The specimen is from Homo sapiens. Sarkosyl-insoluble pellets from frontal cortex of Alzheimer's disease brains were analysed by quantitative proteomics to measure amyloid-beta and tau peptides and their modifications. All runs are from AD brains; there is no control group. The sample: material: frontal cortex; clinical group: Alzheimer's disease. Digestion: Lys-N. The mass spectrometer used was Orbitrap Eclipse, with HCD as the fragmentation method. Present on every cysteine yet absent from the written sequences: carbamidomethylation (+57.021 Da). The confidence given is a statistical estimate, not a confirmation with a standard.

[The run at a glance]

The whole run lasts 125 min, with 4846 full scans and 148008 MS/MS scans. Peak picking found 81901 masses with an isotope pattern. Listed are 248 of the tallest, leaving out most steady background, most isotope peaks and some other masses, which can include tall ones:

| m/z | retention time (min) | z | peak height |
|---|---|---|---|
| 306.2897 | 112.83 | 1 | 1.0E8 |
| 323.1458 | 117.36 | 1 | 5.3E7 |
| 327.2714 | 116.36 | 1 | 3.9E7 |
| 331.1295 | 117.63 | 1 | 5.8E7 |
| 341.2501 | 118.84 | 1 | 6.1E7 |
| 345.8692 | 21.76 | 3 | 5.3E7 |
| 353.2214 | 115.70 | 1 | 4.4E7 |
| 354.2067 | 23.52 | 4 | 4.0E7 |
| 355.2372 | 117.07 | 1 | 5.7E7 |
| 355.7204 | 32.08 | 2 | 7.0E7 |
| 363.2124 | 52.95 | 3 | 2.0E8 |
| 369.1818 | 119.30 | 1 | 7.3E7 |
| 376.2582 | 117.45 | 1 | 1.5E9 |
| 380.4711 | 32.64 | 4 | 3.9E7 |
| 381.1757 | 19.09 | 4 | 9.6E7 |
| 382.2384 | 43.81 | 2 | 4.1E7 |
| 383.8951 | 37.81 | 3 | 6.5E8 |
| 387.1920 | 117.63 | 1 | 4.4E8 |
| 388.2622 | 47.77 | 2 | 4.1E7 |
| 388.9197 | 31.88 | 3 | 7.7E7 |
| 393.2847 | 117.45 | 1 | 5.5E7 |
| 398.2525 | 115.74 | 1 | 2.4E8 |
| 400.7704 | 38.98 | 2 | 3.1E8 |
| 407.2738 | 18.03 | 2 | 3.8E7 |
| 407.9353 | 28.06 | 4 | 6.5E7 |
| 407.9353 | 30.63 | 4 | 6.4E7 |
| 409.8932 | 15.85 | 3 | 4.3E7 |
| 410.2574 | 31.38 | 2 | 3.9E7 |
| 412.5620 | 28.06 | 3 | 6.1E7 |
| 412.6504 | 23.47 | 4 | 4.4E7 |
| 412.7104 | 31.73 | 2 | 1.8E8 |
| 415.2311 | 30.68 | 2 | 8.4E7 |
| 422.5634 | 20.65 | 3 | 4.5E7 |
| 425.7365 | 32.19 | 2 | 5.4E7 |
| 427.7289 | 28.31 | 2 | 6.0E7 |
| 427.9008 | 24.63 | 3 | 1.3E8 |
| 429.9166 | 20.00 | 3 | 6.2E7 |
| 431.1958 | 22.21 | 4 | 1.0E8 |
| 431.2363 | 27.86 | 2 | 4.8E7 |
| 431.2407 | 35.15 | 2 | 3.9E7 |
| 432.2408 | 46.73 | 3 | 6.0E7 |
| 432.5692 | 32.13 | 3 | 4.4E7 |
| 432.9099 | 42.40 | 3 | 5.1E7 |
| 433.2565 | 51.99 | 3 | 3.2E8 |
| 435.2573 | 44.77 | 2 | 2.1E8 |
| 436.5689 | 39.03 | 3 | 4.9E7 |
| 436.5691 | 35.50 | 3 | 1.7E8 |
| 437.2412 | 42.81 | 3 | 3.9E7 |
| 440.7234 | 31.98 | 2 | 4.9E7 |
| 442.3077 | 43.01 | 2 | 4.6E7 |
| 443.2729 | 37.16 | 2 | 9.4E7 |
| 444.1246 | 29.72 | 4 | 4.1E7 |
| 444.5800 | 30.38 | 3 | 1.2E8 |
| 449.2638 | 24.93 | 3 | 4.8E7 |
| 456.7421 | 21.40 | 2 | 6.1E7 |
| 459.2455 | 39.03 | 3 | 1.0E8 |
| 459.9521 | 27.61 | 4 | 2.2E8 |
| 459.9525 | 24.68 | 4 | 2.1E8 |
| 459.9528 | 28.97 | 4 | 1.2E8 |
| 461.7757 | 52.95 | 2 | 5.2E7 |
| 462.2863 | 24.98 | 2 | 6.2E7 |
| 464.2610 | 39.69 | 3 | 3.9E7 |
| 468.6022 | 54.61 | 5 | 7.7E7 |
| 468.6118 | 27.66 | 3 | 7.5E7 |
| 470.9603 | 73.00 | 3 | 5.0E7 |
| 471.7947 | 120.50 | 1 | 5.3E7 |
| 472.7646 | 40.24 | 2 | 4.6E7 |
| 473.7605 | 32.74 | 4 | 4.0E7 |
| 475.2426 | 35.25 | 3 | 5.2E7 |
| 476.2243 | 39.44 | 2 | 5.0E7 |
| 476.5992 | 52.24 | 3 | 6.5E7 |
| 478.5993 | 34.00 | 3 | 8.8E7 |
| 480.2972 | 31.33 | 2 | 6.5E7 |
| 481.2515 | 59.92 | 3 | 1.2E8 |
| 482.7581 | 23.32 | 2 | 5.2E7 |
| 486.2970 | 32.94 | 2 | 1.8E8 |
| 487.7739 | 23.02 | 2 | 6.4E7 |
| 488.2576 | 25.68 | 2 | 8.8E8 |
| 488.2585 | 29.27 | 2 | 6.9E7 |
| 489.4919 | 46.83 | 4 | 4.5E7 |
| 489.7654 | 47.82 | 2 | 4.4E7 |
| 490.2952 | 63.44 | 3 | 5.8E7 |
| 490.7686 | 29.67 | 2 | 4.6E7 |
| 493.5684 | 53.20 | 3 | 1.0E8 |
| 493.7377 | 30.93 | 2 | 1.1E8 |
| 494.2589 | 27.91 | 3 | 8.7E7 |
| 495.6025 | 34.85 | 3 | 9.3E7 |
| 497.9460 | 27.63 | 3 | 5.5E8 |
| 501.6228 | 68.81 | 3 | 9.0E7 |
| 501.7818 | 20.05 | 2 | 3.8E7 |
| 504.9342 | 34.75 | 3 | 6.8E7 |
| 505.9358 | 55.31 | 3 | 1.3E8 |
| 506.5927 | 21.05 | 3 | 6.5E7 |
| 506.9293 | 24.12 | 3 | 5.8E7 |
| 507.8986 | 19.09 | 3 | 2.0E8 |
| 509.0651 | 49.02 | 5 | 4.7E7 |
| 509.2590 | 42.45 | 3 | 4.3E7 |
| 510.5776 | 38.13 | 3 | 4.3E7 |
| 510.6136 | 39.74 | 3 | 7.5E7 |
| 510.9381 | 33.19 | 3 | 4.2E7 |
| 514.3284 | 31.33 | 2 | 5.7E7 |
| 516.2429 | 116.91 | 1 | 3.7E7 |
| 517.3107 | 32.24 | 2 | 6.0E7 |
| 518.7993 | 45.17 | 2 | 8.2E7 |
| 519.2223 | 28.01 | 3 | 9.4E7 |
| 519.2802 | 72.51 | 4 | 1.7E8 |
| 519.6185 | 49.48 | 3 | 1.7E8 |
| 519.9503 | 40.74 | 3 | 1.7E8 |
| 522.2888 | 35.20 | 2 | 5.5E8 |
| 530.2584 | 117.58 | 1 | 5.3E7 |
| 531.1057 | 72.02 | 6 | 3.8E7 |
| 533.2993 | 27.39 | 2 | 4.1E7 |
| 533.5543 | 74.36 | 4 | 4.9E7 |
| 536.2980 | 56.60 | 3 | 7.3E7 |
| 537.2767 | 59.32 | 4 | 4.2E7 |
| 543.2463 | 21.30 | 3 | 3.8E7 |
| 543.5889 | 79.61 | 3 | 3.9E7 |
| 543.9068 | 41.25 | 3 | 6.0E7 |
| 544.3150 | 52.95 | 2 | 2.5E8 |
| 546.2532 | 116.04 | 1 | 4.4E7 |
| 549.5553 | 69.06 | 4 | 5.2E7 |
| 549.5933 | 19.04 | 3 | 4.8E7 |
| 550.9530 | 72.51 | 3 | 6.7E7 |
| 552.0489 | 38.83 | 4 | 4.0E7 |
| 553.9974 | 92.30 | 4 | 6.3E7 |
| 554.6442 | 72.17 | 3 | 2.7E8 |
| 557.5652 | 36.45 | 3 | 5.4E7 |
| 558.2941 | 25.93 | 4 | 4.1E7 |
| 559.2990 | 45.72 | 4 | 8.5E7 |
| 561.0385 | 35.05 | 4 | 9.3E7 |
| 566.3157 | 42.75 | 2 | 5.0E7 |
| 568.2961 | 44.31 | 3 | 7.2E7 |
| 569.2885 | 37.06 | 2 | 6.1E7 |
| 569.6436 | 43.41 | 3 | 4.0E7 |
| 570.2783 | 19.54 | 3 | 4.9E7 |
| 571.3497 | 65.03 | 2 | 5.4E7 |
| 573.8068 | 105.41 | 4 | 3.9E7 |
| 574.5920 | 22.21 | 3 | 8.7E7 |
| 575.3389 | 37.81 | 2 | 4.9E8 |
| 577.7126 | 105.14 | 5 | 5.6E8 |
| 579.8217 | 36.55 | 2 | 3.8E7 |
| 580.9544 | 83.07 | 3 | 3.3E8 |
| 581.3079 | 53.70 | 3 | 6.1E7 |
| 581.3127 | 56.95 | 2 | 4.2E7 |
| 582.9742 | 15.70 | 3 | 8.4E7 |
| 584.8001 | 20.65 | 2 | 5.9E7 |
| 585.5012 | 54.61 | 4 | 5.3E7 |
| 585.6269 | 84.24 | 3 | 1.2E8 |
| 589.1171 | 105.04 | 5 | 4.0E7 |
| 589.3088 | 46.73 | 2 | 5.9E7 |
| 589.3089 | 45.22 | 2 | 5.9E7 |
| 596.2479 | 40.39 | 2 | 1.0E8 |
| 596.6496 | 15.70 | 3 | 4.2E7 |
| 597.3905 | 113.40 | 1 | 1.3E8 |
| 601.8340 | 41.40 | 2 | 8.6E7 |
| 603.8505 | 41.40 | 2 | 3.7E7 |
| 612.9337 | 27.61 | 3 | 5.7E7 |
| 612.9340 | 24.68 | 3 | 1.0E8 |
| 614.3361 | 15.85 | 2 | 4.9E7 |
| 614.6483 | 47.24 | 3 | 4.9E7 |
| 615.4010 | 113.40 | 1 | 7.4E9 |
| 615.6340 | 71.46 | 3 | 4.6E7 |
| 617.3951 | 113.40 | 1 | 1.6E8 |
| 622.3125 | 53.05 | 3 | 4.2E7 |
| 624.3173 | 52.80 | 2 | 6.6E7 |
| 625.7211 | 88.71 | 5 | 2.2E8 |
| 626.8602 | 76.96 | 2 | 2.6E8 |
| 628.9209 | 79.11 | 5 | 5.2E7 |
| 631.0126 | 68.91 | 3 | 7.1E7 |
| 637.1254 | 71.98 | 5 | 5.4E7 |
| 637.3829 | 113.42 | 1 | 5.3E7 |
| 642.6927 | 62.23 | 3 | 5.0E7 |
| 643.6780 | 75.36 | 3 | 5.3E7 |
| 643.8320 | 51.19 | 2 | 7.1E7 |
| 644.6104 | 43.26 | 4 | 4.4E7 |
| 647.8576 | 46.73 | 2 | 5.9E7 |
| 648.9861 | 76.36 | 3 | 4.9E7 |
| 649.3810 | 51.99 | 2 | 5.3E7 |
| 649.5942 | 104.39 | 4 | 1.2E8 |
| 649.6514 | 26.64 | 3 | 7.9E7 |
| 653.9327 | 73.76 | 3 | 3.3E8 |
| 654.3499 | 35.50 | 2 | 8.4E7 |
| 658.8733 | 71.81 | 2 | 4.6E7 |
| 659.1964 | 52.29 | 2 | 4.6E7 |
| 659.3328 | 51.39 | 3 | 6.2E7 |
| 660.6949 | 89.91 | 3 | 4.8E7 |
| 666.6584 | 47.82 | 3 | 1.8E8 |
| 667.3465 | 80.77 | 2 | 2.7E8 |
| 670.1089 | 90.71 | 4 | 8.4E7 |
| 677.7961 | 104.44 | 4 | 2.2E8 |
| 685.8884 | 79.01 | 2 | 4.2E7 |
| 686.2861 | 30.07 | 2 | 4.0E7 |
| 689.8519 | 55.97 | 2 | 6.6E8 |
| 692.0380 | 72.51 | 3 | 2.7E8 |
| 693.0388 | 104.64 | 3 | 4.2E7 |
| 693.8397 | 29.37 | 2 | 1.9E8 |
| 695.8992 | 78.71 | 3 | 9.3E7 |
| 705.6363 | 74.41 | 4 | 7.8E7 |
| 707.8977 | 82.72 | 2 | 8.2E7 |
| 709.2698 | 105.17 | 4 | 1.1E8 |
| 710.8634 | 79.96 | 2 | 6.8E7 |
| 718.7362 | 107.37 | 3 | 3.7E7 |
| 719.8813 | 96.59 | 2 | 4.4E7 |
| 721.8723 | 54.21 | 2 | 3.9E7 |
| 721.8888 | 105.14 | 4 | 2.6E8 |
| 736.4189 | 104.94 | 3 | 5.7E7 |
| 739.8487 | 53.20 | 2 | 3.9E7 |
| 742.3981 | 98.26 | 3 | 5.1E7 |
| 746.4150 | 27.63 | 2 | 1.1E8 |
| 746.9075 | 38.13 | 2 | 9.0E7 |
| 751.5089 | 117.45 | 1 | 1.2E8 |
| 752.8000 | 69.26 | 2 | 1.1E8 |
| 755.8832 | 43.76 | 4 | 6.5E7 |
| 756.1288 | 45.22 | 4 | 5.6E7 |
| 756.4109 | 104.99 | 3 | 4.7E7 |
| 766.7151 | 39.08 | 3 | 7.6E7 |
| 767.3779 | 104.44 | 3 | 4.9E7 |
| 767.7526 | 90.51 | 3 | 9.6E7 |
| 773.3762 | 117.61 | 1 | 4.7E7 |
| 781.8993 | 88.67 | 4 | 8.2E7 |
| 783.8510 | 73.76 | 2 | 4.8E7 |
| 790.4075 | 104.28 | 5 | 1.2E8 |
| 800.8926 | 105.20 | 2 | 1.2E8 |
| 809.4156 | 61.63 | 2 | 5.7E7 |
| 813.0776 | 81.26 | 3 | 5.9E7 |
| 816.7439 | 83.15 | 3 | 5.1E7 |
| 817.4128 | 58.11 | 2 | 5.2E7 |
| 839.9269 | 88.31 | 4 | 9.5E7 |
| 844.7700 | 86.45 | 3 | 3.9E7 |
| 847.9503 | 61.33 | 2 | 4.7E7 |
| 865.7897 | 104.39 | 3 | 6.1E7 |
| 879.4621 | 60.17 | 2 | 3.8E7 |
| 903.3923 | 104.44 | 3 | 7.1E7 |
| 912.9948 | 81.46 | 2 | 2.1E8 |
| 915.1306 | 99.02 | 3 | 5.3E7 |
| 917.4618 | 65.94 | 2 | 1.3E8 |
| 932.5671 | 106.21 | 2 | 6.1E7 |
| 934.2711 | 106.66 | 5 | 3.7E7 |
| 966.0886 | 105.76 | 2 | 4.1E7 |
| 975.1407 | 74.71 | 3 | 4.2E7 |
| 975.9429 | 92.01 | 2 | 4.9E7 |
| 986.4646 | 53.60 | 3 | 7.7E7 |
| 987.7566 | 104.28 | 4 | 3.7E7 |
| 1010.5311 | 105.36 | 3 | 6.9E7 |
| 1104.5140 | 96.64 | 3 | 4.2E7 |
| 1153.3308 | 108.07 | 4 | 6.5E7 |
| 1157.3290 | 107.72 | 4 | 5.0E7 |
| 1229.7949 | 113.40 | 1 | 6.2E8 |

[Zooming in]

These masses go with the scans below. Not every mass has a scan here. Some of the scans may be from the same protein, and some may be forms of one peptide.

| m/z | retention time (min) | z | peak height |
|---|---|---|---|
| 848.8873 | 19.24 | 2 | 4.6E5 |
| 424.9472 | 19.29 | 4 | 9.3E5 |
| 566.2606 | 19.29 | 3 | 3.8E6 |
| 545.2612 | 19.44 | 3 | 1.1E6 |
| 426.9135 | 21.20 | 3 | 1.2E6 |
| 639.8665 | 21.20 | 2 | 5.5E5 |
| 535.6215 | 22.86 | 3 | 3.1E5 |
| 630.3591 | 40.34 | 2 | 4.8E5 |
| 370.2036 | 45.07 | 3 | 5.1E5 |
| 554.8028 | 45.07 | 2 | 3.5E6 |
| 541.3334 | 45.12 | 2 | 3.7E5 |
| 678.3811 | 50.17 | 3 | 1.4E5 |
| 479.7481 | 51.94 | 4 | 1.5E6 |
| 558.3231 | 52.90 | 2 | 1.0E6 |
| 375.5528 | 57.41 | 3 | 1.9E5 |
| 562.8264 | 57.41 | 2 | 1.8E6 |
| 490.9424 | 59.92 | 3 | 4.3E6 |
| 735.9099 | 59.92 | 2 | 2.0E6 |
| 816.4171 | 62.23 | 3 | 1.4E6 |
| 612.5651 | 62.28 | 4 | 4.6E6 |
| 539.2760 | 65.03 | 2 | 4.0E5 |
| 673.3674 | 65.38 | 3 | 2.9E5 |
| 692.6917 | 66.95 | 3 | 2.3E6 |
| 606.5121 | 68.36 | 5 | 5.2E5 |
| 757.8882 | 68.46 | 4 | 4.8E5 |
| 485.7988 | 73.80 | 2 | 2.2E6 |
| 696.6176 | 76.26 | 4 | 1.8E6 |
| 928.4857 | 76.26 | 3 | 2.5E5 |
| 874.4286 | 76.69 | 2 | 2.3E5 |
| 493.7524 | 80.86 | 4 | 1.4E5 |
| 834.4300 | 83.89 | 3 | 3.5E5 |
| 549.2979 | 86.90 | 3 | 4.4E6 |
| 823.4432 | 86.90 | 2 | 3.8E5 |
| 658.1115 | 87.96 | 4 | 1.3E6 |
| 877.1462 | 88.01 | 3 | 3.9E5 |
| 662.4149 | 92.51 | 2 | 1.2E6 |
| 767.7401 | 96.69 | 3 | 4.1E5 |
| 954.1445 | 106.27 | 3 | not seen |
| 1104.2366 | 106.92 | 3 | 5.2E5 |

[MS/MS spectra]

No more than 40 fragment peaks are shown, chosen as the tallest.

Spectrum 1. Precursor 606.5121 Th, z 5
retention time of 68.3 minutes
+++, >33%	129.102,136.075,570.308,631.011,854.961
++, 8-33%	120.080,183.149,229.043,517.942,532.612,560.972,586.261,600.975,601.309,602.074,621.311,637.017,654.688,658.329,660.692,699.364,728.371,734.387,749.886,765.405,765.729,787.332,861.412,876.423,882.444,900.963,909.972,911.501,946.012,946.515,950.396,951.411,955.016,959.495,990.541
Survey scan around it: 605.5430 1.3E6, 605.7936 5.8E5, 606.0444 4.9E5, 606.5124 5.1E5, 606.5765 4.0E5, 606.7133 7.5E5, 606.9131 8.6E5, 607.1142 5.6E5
Candidate sequences:
  KGADINAPDKHHITPLLSAVYEGHVSCV (90%)
Marked peaks: {"y7": 787.332, "y8": 950.396, "b9": 882.444, "b13++": 699.364, "b14++": 749.886, "b15+++": 532.612, "b16++": 854.961, "b16+++": 570.308, "b17++": 911.501, "b18++": 955.016, "b18+++": 637.017, "b19++": 990.541, "b19+++": 660.692, "b3-H2O++": 120.080, "b18-H2O++": 946.012, "b18-NH3++": 946.515, "Y immonium": 136.075}

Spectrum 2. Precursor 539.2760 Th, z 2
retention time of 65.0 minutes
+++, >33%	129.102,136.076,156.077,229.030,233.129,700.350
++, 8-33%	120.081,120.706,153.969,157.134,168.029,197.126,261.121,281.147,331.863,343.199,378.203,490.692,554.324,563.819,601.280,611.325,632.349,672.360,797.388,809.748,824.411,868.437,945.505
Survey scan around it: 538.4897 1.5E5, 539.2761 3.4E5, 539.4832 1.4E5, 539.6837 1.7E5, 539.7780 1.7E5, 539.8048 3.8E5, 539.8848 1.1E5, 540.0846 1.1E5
Candidate sequences:
  KDLEDVPYV (90%)
Marked peaks: {"y2": 281.147, "y3": 378.203, "b5": 601.280, "b6": 700.350, "b7": 797.388, "Y immonium": 136.076}

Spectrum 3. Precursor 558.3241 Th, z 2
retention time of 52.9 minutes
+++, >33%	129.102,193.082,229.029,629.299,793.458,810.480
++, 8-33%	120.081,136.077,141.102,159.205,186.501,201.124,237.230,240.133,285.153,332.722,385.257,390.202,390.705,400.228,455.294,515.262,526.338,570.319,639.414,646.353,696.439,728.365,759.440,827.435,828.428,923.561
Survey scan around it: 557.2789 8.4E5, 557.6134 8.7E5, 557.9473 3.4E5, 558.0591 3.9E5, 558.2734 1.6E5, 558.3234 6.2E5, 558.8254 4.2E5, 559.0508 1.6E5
Candidate sequences:
  KVQVALGNISS (99%)
Marked peaks: {"y2": 193.082, "b4": 455.294, "b5": 526.338, "b6": 639.414, "b7": 696.439, "b8": 810.480, "b9": 923.561, "b8-NH3": 793.458, "int(LGN)": 285.153}
Another precursor seems to contribute: KHWPFM[Oxidation]VVNDAGRP [z=3] - y4 400.228, y6 629.299, y7 728.365, y8 827.435

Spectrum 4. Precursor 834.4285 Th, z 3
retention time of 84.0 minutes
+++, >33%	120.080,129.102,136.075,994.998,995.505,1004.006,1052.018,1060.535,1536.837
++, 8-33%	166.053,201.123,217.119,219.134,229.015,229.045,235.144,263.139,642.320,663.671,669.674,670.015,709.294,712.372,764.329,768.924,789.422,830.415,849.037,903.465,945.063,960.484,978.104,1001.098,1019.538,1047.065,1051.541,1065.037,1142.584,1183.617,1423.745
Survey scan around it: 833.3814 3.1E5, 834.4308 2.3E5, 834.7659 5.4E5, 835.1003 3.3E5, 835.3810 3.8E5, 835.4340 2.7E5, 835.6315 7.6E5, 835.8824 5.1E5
Candidate sequences:
  KGLGFSIAGGVGNQHIPGDNSIYVT (90%)
Marked peaks: {"y2": 219.134, "b15": 1423.745, "b15++": 712.372, "b16": 1536.837, "b16++": 768.924, "b19++": 903.465, "b20++": 960.484, "b21++": 1004.006, "b22++": 1060.535, "y2-H2O": 201.123, "y21-NH3++": 1065.037, "b21-H2O++": 994.998, "b21-NH3++": 995.505, "b22-H2O++": 1051.541, "b22-NH3++": 1052.018, "int(YV-CO)": 235.144, "int(YV)": 263.139, "F immonium": 120.080, "Y immonium": 136.075}

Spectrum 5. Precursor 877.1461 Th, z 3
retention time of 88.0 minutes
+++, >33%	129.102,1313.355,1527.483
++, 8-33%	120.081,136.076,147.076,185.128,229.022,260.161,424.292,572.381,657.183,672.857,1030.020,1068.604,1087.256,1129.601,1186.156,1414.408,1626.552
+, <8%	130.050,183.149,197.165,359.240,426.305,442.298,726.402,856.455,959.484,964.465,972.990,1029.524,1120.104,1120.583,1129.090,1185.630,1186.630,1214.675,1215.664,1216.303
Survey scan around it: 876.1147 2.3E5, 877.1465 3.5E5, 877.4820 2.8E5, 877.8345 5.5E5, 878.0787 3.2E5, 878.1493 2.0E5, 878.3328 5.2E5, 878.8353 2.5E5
Candidate sequences:
  KTVKGPDGLTAFEATDNQAIKALLQ (90%)
Marked peaks: {"y1": 147.076, "y2": 260.161, "y5": 572.381, "y11": 1214.675, "b7": 726.402, "b11": 1068.604, "b12": 1215.664, "b13++": 672.857, "b19++": 972.990, "b20++": 1029.524, "b22++": 1129.090, "b23++": 1185.630, "y1-NH3": 130.050, "b19-NH3++": 964.465, "b22-H2O++": 1120.104, "b22-NH3++": 1120.583, "int(IKAL)": 426.305, "F immonium": 120.081, "b20++ isotope": 1030.020}

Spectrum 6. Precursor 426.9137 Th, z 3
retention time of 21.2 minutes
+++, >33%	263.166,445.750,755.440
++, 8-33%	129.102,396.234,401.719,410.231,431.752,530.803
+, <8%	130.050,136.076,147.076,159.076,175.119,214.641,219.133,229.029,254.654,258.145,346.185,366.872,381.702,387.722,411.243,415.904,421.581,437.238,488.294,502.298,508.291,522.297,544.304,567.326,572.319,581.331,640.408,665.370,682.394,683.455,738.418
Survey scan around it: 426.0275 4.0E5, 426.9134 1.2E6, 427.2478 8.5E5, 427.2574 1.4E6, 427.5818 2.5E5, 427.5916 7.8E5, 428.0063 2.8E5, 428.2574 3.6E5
Candidate sequences:
  KPRAASAHAIGTV (99%)
Marked peaks: {"y2": 219.133, "b7": 682.394, "b8++": 410.231, "b9++": 445.750, "b11++": 530.803, "b12++": 581.331, "y3-H2O": 258.145, "b7-NH3": 665.370, "b8-NH3++": 401.719, "b9-NH3++": 437.238, "b12-H2O++": 572.319, "int(PRAA)": 396.234}

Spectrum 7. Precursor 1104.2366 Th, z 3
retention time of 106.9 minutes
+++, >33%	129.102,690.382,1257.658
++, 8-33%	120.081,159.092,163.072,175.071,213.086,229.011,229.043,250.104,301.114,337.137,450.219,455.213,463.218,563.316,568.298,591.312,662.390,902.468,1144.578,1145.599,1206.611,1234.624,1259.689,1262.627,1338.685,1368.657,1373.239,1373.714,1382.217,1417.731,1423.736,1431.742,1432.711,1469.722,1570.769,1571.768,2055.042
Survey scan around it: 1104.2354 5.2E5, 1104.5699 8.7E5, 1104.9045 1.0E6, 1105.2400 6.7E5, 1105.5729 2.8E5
Candidate sequences:
  KSEFVVPDLELPSWLTTGNYRIESVLSSSG (90%)
Marked peaks: {"y2": 163.072, "y3": 250.104, "y4": 337.137, "y5": 450.219, "y13": 1368.657, "y14": 1469.722, "y15": 1570.769, "y23++": 1262.627, "b5": 591.312, "b6": 690.382, "b8": 902.468, "b10": 1144.578, "b11": 1257.658, "b13-H2O": 1423.736, "a5": 563.316, "a6": 662.390, "int(SS)": 175.071, "int(PD)": 213.086, "int(PDLE)": 455.213, "int(SEFV)": 463.218, "int(PDLEL)": 568.298, "F immonium": 120.081, "W immonium": 159.092, "y15 isotope": 1571.768}

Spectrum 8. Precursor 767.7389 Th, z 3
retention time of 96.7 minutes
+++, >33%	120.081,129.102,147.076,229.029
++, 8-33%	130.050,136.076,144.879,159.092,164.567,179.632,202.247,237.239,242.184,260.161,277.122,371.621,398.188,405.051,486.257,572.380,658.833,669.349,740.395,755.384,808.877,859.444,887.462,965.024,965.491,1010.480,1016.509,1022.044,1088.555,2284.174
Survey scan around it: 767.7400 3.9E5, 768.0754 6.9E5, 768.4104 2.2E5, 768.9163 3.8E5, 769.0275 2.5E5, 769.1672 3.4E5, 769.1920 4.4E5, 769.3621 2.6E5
Relative to scan 5, the neutral mass is about 328.22 Da lighter. Shared peaks include scan 5's y1, y2 and y5. Shifted by that mass, divided by the ion's charge: that scan's b11 to 740.395 (b8 here), b12 to 887.462 (b9 here), b19++ to 808.877 (b16++ here).
Candidate sequences:
  KGPDGLTAFEATDNQAIKALLQ (90%)
Marked peaks: {"y1": 147.076, "y2": 260.161, "y5": 572.380, "b7": 669.349, "b8": 740.395, "b9": 887.462, "b10": 1016.509, "b16++": 808.877, "y1-NH3": 130.050, "F immonium": 120.081}

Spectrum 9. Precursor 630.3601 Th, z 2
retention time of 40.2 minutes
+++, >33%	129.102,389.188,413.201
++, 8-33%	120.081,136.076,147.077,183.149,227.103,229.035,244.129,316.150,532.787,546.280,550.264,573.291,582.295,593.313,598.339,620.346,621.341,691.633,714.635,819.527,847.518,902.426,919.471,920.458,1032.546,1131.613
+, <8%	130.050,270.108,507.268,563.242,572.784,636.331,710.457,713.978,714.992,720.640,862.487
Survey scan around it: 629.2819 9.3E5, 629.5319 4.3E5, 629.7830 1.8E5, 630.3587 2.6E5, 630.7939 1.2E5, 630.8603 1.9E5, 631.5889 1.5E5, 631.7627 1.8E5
Candidate sequences:
  KVLANLAHPPAE (99%)
Marked peaks: {"y3": 316.150, "y4": 413.201, "y5": 550.264, "y9": 919.471, "y10": 1032.546, "y11": 1131.613, "b7": 710.457, "b8": 847.518, "y1-H2O": 130.050, "y9-NH3": 902.426}

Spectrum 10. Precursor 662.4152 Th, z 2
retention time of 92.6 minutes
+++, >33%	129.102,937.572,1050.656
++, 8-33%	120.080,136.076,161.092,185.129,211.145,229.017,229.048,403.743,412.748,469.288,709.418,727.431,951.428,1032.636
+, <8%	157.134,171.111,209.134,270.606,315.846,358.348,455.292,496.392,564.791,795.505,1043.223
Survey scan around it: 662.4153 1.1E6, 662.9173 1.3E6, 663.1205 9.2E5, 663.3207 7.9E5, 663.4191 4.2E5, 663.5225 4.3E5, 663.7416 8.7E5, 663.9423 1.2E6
Candidate sequences:
  KPLSSLTPLIIAA (90%)
Marked peaks: {"y2": 161.092, "b7": 727.431, "b8++": 412.748, "b9": 937.572, "b9++": 469.288, "b10": 1050.656, "b7-H2O": 709.418, "b8-H2O++": 403.743, "b10-H2O": 1032.636, "int(IA-CO)": 157.134, "int(IA)": 185.129, "int(PL)": 211.145}

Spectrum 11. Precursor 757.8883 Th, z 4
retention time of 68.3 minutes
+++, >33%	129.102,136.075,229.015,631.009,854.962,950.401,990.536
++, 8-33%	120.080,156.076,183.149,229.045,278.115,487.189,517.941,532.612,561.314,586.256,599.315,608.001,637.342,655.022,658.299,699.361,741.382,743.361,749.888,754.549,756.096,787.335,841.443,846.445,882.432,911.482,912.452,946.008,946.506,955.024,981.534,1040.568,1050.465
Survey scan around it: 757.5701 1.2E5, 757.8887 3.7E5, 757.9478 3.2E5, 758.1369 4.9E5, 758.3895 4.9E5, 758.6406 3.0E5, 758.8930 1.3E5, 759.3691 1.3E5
The same neutral mass as scan 1, in a different charge state and at about the same time. Shared peaks include scan 1's b13++, b14++, b15+++, b16++, b18++, b19++, y7 and y8.
Candidate sequences:
  KGADINAPDKHHITPLLSAVYEGHVSCV (90%)
Marked peaks: {"y2": 278.115, "y6": 658.299, "y7": 787.335, "y8": 950.401, "b6": 599.315, "b9": 882.432, "b13++": 699.361, "b14++": 749.888, "b15+++": 532.612, "b16++": 854.962, "b17+++": 608.001, "b18++": 955.024, "b19++": 990.536, "b3-H2O++": 120.080, "b14-NH3++": 741.382, "b16-NH3++": 846.445, "b18-H2O++": 946.008, "b18-NH3++": 946.506, "b19-H2O++": 981.534, "int(YEGH)": 487.189, "Y immonium": 136.075}

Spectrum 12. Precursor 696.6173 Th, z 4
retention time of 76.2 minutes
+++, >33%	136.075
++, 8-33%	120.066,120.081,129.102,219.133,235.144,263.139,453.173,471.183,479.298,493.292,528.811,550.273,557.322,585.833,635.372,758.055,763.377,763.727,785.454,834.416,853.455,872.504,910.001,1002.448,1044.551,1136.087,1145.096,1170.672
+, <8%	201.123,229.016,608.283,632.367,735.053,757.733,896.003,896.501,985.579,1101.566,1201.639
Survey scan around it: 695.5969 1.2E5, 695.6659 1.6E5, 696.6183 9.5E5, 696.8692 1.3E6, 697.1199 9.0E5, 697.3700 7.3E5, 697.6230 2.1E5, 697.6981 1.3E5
Relative to scan 4, this peptide measures about 282.18 Da heavier. Recurring here: that scan's y2. Moved by the same mass, divided by the ion's charge: that scan's b15++ to 853.455 (b18++ here), b16++ to 910.001 (b19++ here), b19++ to 1044.551 (b22++ here), b20++ to 1101.566 (b23++ here), b21++ to 1145.096 (b24++ here).
Candidate sequences:
  KGPKGLGFSIAGGVGNQHIPGDNSIYVT (99%)
Marked peaks: {"y1": 120.066, "y2": 219.133, "y25+++": 834.416, "b8": 785.454, "b9": 872.504, "b10": 985.579, "b10++": 493.292, "b11++": 528.811, "b12++": 557.322, "b13": 1170.672, "b13++": 585.833, "b14++": 635.372, "b18++": 853.455, "b19++": 910.001, "b22++": 1044.551, "b23++": 1101.566, "b24++": 1145.096, "b24+++": 763.727, "b25++": 1201.639, "y2-H2O": 201.123, "b24-H2O++": 1136.087, "int(YV-CO)": 235.144, "int(YV)": 263.139, "int(PGDNS)": 471.183, "F immonium": 120.081, "Y immonium": 136.075}

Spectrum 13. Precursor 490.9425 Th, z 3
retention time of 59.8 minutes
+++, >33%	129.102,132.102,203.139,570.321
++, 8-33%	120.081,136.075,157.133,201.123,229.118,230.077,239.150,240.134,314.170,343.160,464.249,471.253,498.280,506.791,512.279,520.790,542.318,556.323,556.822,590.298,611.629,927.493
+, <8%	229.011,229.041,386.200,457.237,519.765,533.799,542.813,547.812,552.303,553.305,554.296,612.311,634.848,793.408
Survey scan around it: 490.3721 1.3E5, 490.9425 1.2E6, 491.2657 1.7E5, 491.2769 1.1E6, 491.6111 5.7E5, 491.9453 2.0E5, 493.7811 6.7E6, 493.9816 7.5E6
Candidate sequences:
  KQEALKNDLVEAL (99%)
Marked peaks: {"y1": 132.102, "y2": 203.139, "b3": 386.200, "b4": 457.237, "b5": 570.321, "b8": 927.493, "b8++": 464.249, "b9++": 520.790, "b11++": 634.848, "y3-H2O": 314.170, "b2-H2O": 239.150, "b2-NH3": 240.134, "b2-H2O++": 120.081, "b5-H2O": 552.303, "b5-NH3": 553.305, "b9-NH3++": 512.279, "int(DL-CO)": 201.123, "int(DL)": 229.118, "int(ND)": 230.077, "int(NDL)": 343.160, "int(LKND)": 471.253}

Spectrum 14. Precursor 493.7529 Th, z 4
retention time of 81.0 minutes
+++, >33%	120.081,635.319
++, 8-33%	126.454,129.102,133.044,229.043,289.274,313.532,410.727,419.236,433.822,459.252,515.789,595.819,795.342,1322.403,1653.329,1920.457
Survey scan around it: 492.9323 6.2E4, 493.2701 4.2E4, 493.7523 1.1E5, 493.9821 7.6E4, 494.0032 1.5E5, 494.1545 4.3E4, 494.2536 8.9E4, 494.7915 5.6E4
Candidate sequences:
  KRPPSGFFLFCSEFRP (90%)
Marked peaks: {"y3": 419.236, "y5": 635.319, "y6": 795.342, "b8++": 459.252, "b9++": 515.789, "F immonium": 120.081, "C(cam) immonium": 133.044}

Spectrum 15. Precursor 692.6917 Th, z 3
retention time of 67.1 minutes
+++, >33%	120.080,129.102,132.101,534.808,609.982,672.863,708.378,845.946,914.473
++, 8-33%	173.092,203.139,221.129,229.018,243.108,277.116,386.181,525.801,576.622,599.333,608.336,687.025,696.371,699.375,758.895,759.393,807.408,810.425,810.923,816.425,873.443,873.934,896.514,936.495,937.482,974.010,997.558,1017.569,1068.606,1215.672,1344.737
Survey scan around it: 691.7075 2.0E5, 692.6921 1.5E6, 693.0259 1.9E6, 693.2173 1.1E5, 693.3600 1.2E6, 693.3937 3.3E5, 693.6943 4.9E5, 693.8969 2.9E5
Relative to scan 5, the neutral mass is about 553.36 Da lighter. Shared peaks include scan 5's b11, b12 and b13++.
Candidate sequences:
  KTVKGPDGLTAFEATDNQAI (99%)
Marked peaks: {"y1": 132.101, "y2": 203.139, "b9": 896.514, "b10": 997.558, "b11": 1068.606, "b11++": 534.808, "b12": 1215.672, "b12++": 608.336, "b13": 1344.737, "b13++": 672.863, "b14++": 708.378, "b15++": 758.895, "b16++": 816.425, "b17++": 873.443, "b18++": 937.482, "b11-H2O++": 525.801, "b12-H2O++": 599.333, "b14-H2O++": 699.375, "b16-H2O++": 807.408, "parent-NH3+++": 687.025, "int(TA)": 173.092, "int(NQ)": 243.108, "F immonium": 120.080, "b15++ isotope": 759.393}

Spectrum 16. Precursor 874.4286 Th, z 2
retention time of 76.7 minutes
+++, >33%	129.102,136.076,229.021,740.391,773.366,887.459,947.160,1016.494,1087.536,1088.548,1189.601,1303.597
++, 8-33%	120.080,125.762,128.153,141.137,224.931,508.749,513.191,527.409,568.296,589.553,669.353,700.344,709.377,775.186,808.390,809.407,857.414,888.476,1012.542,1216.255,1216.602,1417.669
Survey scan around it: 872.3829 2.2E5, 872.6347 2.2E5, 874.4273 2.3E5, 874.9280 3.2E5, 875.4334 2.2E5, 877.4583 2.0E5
Compared with scan 15, this peptide measures about 328.21 Da lighter. Shifted by that mass, divided by the ion's charge: that scan's b10 to 669.353 (b7 here), b11 to 740.391 (b8 here), b12 to 887.459 (b9 here), b13++ to 508.749 (b10++ here), b18++ to 773.366 (b15++ here).
Candidate sequences:
  KGPDGLTAFEATDNQAI (99%)
Marked peaks: {"b7": 669.353, "b8": 740.391, "b9": 887.459, "b10": 1016.494, "b10++": 508.749, "b11": 1087.536, "b13": 1303.597, "b14": 1417.669, "b15++": 773.366, "F immonium": 120.080, "b11 isotope": 1088.548}

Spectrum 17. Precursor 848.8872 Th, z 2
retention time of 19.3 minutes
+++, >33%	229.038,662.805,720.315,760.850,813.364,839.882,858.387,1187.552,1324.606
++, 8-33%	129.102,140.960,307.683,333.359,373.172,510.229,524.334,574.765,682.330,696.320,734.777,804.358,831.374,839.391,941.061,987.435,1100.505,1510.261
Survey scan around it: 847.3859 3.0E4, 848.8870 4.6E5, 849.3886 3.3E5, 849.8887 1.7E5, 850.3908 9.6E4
Candidate sequences:
  KEDHSLEHRCVESA (99%)
Marked peaks: {"y7": 858.387, "y8": 987.435, "y9": 1100.505, "y10": 1187.552, "y11": 1324.606, "y11++": 662.805, "y12++": 720.315, "b3": 373.172, "b4": 510.229, "b7": 839.391, "b11++": 696.320, "b12++": 760.850, "b13++": 804.358, "parent-H2O++": 839.882}

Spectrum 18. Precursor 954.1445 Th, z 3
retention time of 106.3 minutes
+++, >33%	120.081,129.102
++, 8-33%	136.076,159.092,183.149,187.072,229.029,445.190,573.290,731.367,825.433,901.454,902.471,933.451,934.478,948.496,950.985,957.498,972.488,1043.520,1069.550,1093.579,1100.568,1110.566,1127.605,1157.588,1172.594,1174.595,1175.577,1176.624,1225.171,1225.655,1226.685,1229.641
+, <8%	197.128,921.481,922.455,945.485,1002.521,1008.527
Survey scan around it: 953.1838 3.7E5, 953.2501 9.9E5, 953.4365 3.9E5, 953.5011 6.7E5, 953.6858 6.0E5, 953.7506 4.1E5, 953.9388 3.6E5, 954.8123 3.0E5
Candidate sequences:
  KQFVQWDELLCQLEAATQVKPAEE (90%)
Marked peaks: {"y4": 445.190, "y5": 573.290, "y8": 901.454, "y9": 972.488, "y10": 1043.520, "y11": 1172.594, "b9": 1174.595, "b2-H2O++": 120.081, "W immonium": 159.092}

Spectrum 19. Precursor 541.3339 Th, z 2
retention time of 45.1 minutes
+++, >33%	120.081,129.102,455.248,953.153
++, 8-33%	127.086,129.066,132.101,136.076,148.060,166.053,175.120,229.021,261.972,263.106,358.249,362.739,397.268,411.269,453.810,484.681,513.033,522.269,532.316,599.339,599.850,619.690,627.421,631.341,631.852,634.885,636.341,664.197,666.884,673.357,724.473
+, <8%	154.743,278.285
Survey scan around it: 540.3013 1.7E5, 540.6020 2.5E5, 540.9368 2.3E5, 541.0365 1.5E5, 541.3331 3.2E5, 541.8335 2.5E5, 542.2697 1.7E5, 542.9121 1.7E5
Candidate sequences:
  KTKVGLPPLE (99%)
Marked peaks: {"y1": 148.060, "y4": 455.248, "b3": 358.249, "b6": 627.421, "b7": 724.473, "b7++": 362.739, "b8++": 411.269}

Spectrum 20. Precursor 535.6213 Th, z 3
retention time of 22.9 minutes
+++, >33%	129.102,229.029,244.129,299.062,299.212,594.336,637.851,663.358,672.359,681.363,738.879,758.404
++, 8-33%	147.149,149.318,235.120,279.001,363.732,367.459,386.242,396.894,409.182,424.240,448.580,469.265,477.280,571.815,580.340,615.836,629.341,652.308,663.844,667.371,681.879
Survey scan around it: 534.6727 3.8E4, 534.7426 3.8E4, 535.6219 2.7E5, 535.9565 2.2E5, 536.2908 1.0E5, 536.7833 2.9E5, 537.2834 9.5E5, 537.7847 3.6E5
Candidate sequences:
  KRLQVEQAPHSSPGA (90%)
Marked peaks: {"y3": 244.129, "y7": 652.308, "y14++": 738.879, "b8++": 477.280, "b10++": 594.336, "b11++": 637.851, "b12++": 681.363, "b14++": 758.404, "b11-NH3++": 629.341, "b12-H2O++": 672.359, "int(PH)": 235.120, "int(PHSS)": 409.182}

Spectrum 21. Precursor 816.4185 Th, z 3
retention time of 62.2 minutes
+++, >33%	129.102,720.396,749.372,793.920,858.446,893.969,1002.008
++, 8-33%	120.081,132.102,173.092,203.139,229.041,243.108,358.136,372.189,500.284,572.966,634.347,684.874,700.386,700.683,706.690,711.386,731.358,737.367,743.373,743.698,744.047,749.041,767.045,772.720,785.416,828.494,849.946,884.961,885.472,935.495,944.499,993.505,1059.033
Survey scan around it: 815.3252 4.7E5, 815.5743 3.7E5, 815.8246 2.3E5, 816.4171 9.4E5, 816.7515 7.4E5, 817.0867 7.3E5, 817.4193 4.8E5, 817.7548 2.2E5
Compared with scan 15, the neutral mass is about 371.18 Da heavier. The peaks in common include that scan's y1 and y2. Moved by the same mass, divided by the ion's charge: scan 15's b11++ to 720.396 (b15++ here), b12++ to 793.920 (b16++ here), b13++ to 858.446 (b17++ here), b14++ to 893.969 (b18++ here), b15++ to 944.499 (b19++ here).
Candidate sequences:
  KGADKTVKGPDGLTAFEATDNQAI (99%)
Marked peaks: {"y1": 132.102, "y2": 203.139, "b4": 372.189, "b5": 500.284, "b7": 700.386, "b8": 828.494, "b13++": 634.347, "b14++": 684.874, "b15++": 720.396, "b16++": 793.920, "b17++": 858.446, "b18++": 893.969, "b19++": 944.499, "b20++": 1002.008, "b21++": 1059.033, "b3-H2O++": 120.081, "b15-H2O++": 711.386, "b16-NH3++": 785.416, "b17-NH3++": 849.946, "b18-H2O++": 884.961, "b18-NH3++": 885.472, "b19-H2O++": 935.495, "b20-NH3++": 993.505, "int(TA)": 173.092, "int(NQ)": 243.108, "int(DNQ)": 358.136}

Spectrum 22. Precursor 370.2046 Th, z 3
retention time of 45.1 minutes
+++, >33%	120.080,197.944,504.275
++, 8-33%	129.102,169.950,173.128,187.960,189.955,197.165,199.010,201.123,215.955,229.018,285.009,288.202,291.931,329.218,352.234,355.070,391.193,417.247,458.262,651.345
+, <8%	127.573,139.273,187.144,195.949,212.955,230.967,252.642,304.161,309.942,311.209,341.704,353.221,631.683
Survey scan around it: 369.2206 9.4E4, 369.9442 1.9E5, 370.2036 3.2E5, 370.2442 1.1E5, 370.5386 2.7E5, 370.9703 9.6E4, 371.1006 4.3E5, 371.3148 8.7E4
Candidate sequences:
  KSLEFSERL (99%)
Marked peaks: {"y2": 288.202, "y3": 417.247, "y4": 504.275, "y4++": 252.642, "y5": 651.345, "b3": 329.218, "b4": 458.262, "b3-H2O": 311.209, "F immonium": 120.080}

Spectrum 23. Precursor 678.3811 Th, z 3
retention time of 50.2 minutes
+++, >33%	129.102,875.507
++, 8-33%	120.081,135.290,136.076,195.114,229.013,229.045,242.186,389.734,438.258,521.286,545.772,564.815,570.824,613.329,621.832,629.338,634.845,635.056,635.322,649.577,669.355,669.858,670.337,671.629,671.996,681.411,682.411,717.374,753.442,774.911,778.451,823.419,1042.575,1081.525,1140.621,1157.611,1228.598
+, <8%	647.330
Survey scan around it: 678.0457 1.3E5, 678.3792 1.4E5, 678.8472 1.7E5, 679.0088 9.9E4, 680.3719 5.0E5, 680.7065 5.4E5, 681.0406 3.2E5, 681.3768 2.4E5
Candidate sequences:
  KILEPTAFQEPPPKPSRP isolated at M+1 (90%)
Marked peaks: {"y6": 681.411, "y7": 778.451, "y7++": 389.734, "y8": 875.507, "y8++": 438.258, "y14++": 774.911, "b2": 242.186, "b6": 682.411, "b7": 753.442, "b10": 1157.611, "y13-H2O++": 717.374, "F immonium": 120.081}

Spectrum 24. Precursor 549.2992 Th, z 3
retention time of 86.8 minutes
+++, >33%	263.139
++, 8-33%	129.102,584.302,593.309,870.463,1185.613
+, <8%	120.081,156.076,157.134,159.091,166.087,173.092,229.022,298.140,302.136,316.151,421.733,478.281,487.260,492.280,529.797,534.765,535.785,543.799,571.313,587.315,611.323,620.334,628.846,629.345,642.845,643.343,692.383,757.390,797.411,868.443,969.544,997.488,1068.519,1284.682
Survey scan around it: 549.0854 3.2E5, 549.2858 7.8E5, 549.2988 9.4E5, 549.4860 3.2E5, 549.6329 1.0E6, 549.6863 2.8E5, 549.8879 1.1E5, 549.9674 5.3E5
Candidate sequences:
  KKAQDEGLLSDVVPF (99%)
Marked peaks: {"y1": 166.087, "y2": 263.139, "b2++": 129.102, "b5": 571.313, "b7": 757.390, "b8": 870.463, "b9++": 492.280, "b11": 1185.613, "b11++": 593.309, "b12": 1284.682, "b12++": 642.845, "b13++": 692.383, "b11-H2O++": 584.302, "int(LSD-H2O)": 298.140, "int(SDV)": 302.136, "int(LSD)": 316.151, "F immonium": 120.081, "b12++ isotope": 643.343}
Another precursor seems to contribute: KVQRAVCMLSNTTAIAEAWARLDH [z=5] - y1 156.076, y5 611.323, y6 797.411, y7 868.443, y8 997.488, y9 1068.519

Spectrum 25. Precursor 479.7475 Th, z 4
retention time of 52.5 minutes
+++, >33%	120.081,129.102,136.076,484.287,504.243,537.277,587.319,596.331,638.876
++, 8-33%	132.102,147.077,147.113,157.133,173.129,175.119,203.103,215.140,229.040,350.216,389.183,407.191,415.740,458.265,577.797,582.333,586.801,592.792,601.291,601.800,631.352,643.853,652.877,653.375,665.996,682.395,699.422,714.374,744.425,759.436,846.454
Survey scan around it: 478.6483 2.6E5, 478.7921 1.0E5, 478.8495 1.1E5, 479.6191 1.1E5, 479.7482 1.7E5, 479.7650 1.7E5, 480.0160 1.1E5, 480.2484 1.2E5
Candidate sequences:
  KYDPPLEDGAMPSARLR (99%)
Marked peaks: {"y1": 175.119, "y6": 699.422, "y6++": 350.216, "y7++": 415.740, "y10++": 537.277, "y11++": 601.800, "b3": 407.191, "b4": 504.243, "b5": 601.291, "b6": 714.374, "y6-NH3": 682.395, "y11-H2O++": 592.792, "b3-H2O": 389.183, "Y immonium": 136.076}

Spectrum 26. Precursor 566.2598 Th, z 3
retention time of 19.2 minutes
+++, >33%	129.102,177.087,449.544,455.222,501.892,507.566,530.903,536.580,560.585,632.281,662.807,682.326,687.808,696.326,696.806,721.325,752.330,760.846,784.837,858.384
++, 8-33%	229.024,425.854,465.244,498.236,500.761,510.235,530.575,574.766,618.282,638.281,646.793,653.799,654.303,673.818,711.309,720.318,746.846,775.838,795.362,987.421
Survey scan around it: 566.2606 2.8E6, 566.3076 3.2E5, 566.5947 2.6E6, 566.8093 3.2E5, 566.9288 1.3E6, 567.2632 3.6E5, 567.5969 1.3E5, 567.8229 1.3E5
The same neutral mass as scan 17, at another charge and at about the same time. Shared peaks include scan 17's b4, b11++, b12++, y7, y8, y11++ and y12++.
Candidate sequences:
  KEDHSLEHRCVESA (99%)
Marked peaks: {"y2": 177.087, "y6": 721.325, "y7": 858.384, "y8": 987.421, "y11++": 662.807, "y12++": 720.318, "y13++": 784.837, "b4": 510.235, "b10++": 646.793, "b11++": 696.326, "b12++": 760.846, "y11-H2O++": 653.799, "y12-H2O++": 711.309, "y13-H2O++": 775.838, "b10-NH3++": 638.281, "b11-NH3++": 687.808, "b12-NH3++": 752.330, "b13-H2O++": 795.362, "parent-NH3+++": 560.585, "y11-H2O++ isotope": 654.303}

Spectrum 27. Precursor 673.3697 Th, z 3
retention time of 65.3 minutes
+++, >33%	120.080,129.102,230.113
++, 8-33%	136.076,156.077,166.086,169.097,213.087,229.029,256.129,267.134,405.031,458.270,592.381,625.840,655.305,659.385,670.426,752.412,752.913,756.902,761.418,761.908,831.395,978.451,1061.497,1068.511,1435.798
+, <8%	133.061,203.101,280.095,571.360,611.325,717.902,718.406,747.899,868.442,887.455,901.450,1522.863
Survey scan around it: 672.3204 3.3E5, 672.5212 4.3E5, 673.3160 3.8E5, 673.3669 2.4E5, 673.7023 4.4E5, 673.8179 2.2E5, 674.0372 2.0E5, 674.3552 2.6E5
Candidate sequences:
  KSIYTRSVVESIASPAVPN (90%)
Marked peaks: {"y1": 133.061, "y2": 230.113, "b11++": 625.840, "b13++": 717.902, "b14++": 761.418, "y2-NH3": 213.087, "b14-H2O++": 752.412, "int(ASP)": 256.129, "Y immonium": 136.076, "b13++ isotope": 718.406, "b14-H2O++ isotope": 752.913}

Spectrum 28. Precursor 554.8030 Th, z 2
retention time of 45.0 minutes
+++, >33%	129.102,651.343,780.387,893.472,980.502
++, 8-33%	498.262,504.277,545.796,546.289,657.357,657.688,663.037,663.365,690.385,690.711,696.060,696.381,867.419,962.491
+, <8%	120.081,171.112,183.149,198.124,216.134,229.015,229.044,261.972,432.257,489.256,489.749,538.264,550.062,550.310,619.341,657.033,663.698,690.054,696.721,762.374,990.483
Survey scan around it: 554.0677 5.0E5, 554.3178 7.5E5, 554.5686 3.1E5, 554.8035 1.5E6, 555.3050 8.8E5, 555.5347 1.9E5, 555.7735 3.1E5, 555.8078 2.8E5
Candidate sequences:
  KSLEFSERL (99%)
Marked peaks: {"y4": 504.277, "y5": 651.343, "y6": 780.387, "y7": 893.472, "y8": 980.502, "b2": 216.134, "b8++": 489.256, "y6-H2O": 762.374, "y8-H2O": 962.491, "b2-H2O": 198.124, "parent-H2O++": 545.796, "parent-NH3++": 546.289, "F immonium": 120.081}

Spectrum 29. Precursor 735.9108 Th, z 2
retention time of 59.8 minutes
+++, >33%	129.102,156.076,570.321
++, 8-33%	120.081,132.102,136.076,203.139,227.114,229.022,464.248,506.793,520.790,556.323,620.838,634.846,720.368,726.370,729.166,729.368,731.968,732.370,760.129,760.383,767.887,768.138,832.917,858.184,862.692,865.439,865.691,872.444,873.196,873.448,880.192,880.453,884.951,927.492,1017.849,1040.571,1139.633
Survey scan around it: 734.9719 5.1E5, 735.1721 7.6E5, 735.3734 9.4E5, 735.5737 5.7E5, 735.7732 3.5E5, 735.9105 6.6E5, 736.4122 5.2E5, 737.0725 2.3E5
Same neutral mass as scan 13, in a different charge state and at about the same time. The peaks in common include that scan's b5, b8, b8++, b9++, b11++, y1 and y2.
Candidate sequences:
  KQEALKNDLVEAL (99%)
Marked peaks: {"y1": 132.102, "y2": 203.139, "b5": 570.321, "b8": 927.492, "b8++": 464.248, "b9": 1040.571, "b9++": 520.790, "b10": 1139.633, "b11++": 634.846}

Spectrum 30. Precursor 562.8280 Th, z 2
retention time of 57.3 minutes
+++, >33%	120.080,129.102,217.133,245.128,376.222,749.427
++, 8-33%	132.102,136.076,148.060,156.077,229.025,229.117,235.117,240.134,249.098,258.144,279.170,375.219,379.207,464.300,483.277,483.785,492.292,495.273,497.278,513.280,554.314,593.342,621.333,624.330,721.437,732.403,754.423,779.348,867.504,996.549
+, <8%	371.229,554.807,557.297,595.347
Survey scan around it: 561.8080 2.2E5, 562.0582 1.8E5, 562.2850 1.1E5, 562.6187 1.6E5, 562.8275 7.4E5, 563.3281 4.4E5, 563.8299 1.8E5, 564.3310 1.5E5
Candidate sequences:
  KELLQHPFL (99%)
Marked peaks: {"y1": 132.102, "y2": 279.170, "y3": 376.222, "y4": 513.280, "y6": 754.423, "y7": 867.504, "y8": 996.549, "b2": 258.144, "b3": 371.229, "b6": 749.427, "b6++": 375.219, "b8++": 497.278, "y4-H2O": 495.273, "b2-H2O": 240.134, "b5-NH3": 595.347, "b6-NH3": 732.403, "a6": 721.437, "parent-NH3++": 554.314, "int(PF-CO)": 217.133, "int(HP)": 235.117, "int(PF)": 245.128, "int(LQH)": 379.207, "int(LLQH)": 492.292, "F immonium": 120.080}

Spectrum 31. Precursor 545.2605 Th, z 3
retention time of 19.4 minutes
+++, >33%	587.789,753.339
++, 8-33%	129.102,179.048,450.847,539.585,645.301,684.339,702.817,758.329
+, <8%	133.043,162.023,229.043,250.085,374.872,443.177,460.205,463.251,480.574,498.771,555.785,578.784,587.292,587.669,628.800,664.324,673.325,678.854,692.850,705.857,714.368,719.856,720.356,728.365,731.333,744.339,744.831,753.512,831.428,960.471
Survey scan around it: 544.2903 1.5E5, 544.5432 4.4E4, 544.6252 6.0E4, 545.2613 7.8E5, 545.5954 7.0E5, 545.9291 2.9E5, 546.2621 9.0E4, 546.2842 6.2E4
Candidate sequences:
  KTDDQRNRLQEAC (99%)
Marked peaks: {"y1": 179.048, "y2": 250.085, "y9++": 587.789, "y10++": 645.301, "y11++": 702.817, "y12++": 753.339, "b4": 460.205, "b11++": 692.850, "b12++": 728.365, "y9-H2O++": 578.784, "y12-H2O++": 744.339, "y12-NH3++": 744.831, "b4-NH3": 443.177, "b9-NH3++": 555.785, "b11-NH3++": 684.339, "b12-NH3++": 719.856, "parent-NH3+++": 539.585, "C(cam) immonium": 133.043, "b12-NH3++ isotope": 720.356}

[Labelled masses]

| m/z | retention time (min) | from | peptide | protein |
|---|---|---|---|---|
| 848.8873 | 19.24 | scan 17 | KEDHSLEHRCVESA | GABARAPL2 |
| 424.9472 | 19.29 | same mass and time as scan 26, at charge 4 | KEDHSLEHRCVESA | GABARAPL2 |
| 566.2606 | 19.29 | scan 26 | KEDHSLEHRCVESA | GABARAPL2 |
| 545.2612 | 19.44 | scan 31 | KTDDQRNRLQEAC | PRKAR2B |
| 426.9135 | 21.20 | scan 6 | KPRAASAHAIGTV | PRKAR2B |
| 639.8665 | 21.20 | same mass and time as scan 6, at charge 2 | KPRAASAHAIGTV | PRKAR2B |
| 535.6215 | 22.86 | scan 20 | KRLQVEQAPHSSPGA | HDDC3 |
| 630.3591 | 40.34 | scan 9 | KVLANLAHPPAE | PTK2B |
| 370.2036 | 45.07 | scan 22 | KSLEFSERL | PRKAR2B |
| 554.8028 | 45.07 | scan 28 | KSLEFSERL | PRKAR2B |
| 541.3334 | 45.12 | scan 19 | KTKVGLPPLE | HADHB |
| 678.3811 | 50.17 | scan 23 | KILEPTAFQEPPPKPSRP isolated at M+1 | PTK2B |
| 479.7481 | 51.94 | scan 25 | KYDPPLEDGAMPSARLR | CAPZB |
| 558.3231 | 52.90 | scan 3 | KVQVALGNISS | DCTN3 |
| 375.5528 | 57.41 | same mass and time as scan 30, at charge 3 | KELLQHPFL | PAK3 (or a close relative) |
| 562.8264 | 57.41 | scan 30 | KELLQHPFL | PAK3 (or a close relative) |
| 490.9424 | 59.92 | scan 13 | KQEALKNDLVEAL | CAPZB |
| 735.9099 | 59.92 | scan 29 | KQEALKNDLVEAL | CAPZB |
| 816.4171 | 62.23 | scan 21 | KGADKTVKGPDGLTAFEATDNQAI | MTPN |
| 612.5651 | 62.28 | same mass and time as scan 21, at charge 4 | KGADKTVKGPDGLTAFEATDNQAI | MTPN |
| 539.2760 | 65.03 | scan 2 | KDLEDVPYV | TCEAL5 |
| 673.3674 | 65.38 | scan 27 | KSIYTRSVVESIASPAVPN | PAK3 |
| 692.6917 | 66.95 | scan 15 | KTVKGPDGLTAFEATDNQAI | MTPN |
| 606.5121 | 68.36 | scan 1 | KGADINAPDKHHITPLLSAVYEGHVSCV | MTPN |
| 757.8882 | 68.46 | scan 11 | KGADINAPDKHHITPLLSAVYEGHVSCV | MTPN |
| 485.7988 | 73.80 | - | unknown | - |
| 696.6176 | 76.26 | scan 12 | KGPKGLGFSIAGGVGNQHIPGDNSIYVT | DLG4 (or a close relative) |
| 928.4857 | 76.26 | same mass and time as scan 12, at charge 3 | KGPKGLGFSIAGGVGNQHIPGDNSIYVT | DLG4 (or a close relative) |
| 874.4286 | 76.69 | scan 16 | KGPDGLTAFEATDNQAI | MTPN |
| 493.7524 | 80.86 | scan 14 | KRPPSGFFLFCSEFRP | HMGB3 |
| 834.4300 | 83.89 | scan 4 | KGLGFSIAGGVGNQHIPGDNSIYVT | DLG4 (or a close relative) |
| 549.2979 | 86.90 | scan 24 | KKAQDEGLLSDVVPF | HADHB |
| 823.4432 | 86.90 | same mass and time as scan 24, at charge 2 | KKAQDEGLLSDVVPF | HADHB |
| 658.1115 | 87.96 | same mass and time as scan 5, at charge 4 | KTVKGPDGLTAFEATDNQAIKALLQ | MTPN |
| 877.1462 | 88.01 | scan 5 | KTVKGPDGLTAFEATDNQAIKALLQ | MTPN |
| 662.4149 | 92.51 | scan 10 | KPLSSLTPLIIAA | PAK3 |
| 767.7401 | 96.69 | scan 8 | KGPDGLTAFEATDNQAIKALLQ | MTPN |
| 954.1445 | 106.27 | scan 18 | KQFVQWDELLCQLEAATQVKPAEE | DCTN3 |
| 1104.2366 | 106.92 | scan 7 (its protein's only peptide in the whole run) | KSEFVVPDLELPSWLTTGNYRIESVLSSSG | GM2A (rests on one peptide) |

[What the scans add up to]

- Scans 1, 5, 8, 11, 15, 16 and 21: 6 peptides of Myotrophin (MTPN, P58546). These scans cover residues 57-84 and 90-118 of its 118 residues.
- Scans 3 and 18: 2 peptides of Dynactin subunit 3 (DCTN3, O75935). These scans cover residues 39-49 and 163-186 of its 186 residues.
- Scans 4 and 12: 2 peptides of Disks large homolog 4 (DLG4, P78352). These scans cover residues 165-192 of its 724 residues. Each could also come from a close relative.
- Scans 6, 22, 28 and 31: 3 peptides of cAMP-dependent protein kinase type II-beta regulatory subunit (PRKAR2B, P31323). These scans cover residues 137-149, 278-286 and 359-371 of its 418 residues.
- Scans 9 and 23: 2 peptides of Protein-tyrosine kinase 2-beta (PTK2B, Q14289). These scans cover residues 703-720 and 998-1009 of its 1009 residues.
- Scans 10, 27 and 30: 3 peptides of Serine/threonine-protein kinase PAK 3 (PAK3, O75914). These scans cover residues 214-232, 526-534 and 538-550 of its 559 residues. 1 of the peptides could also come from a close relative.
- Scans 13, 25 and 29: 2 peptides of F-actin-capping protein subunit beta (CAPZB, P47756). These scans cover residues 78-94 and 254-266 of its 272 residues.
- Scans 19 and 24: 2 peptides of Trifunctional enzyme subunit beta, mitochondrial (HADHB, P55084). These scans cover residues 253-267 and 406-415 of its 474 residues.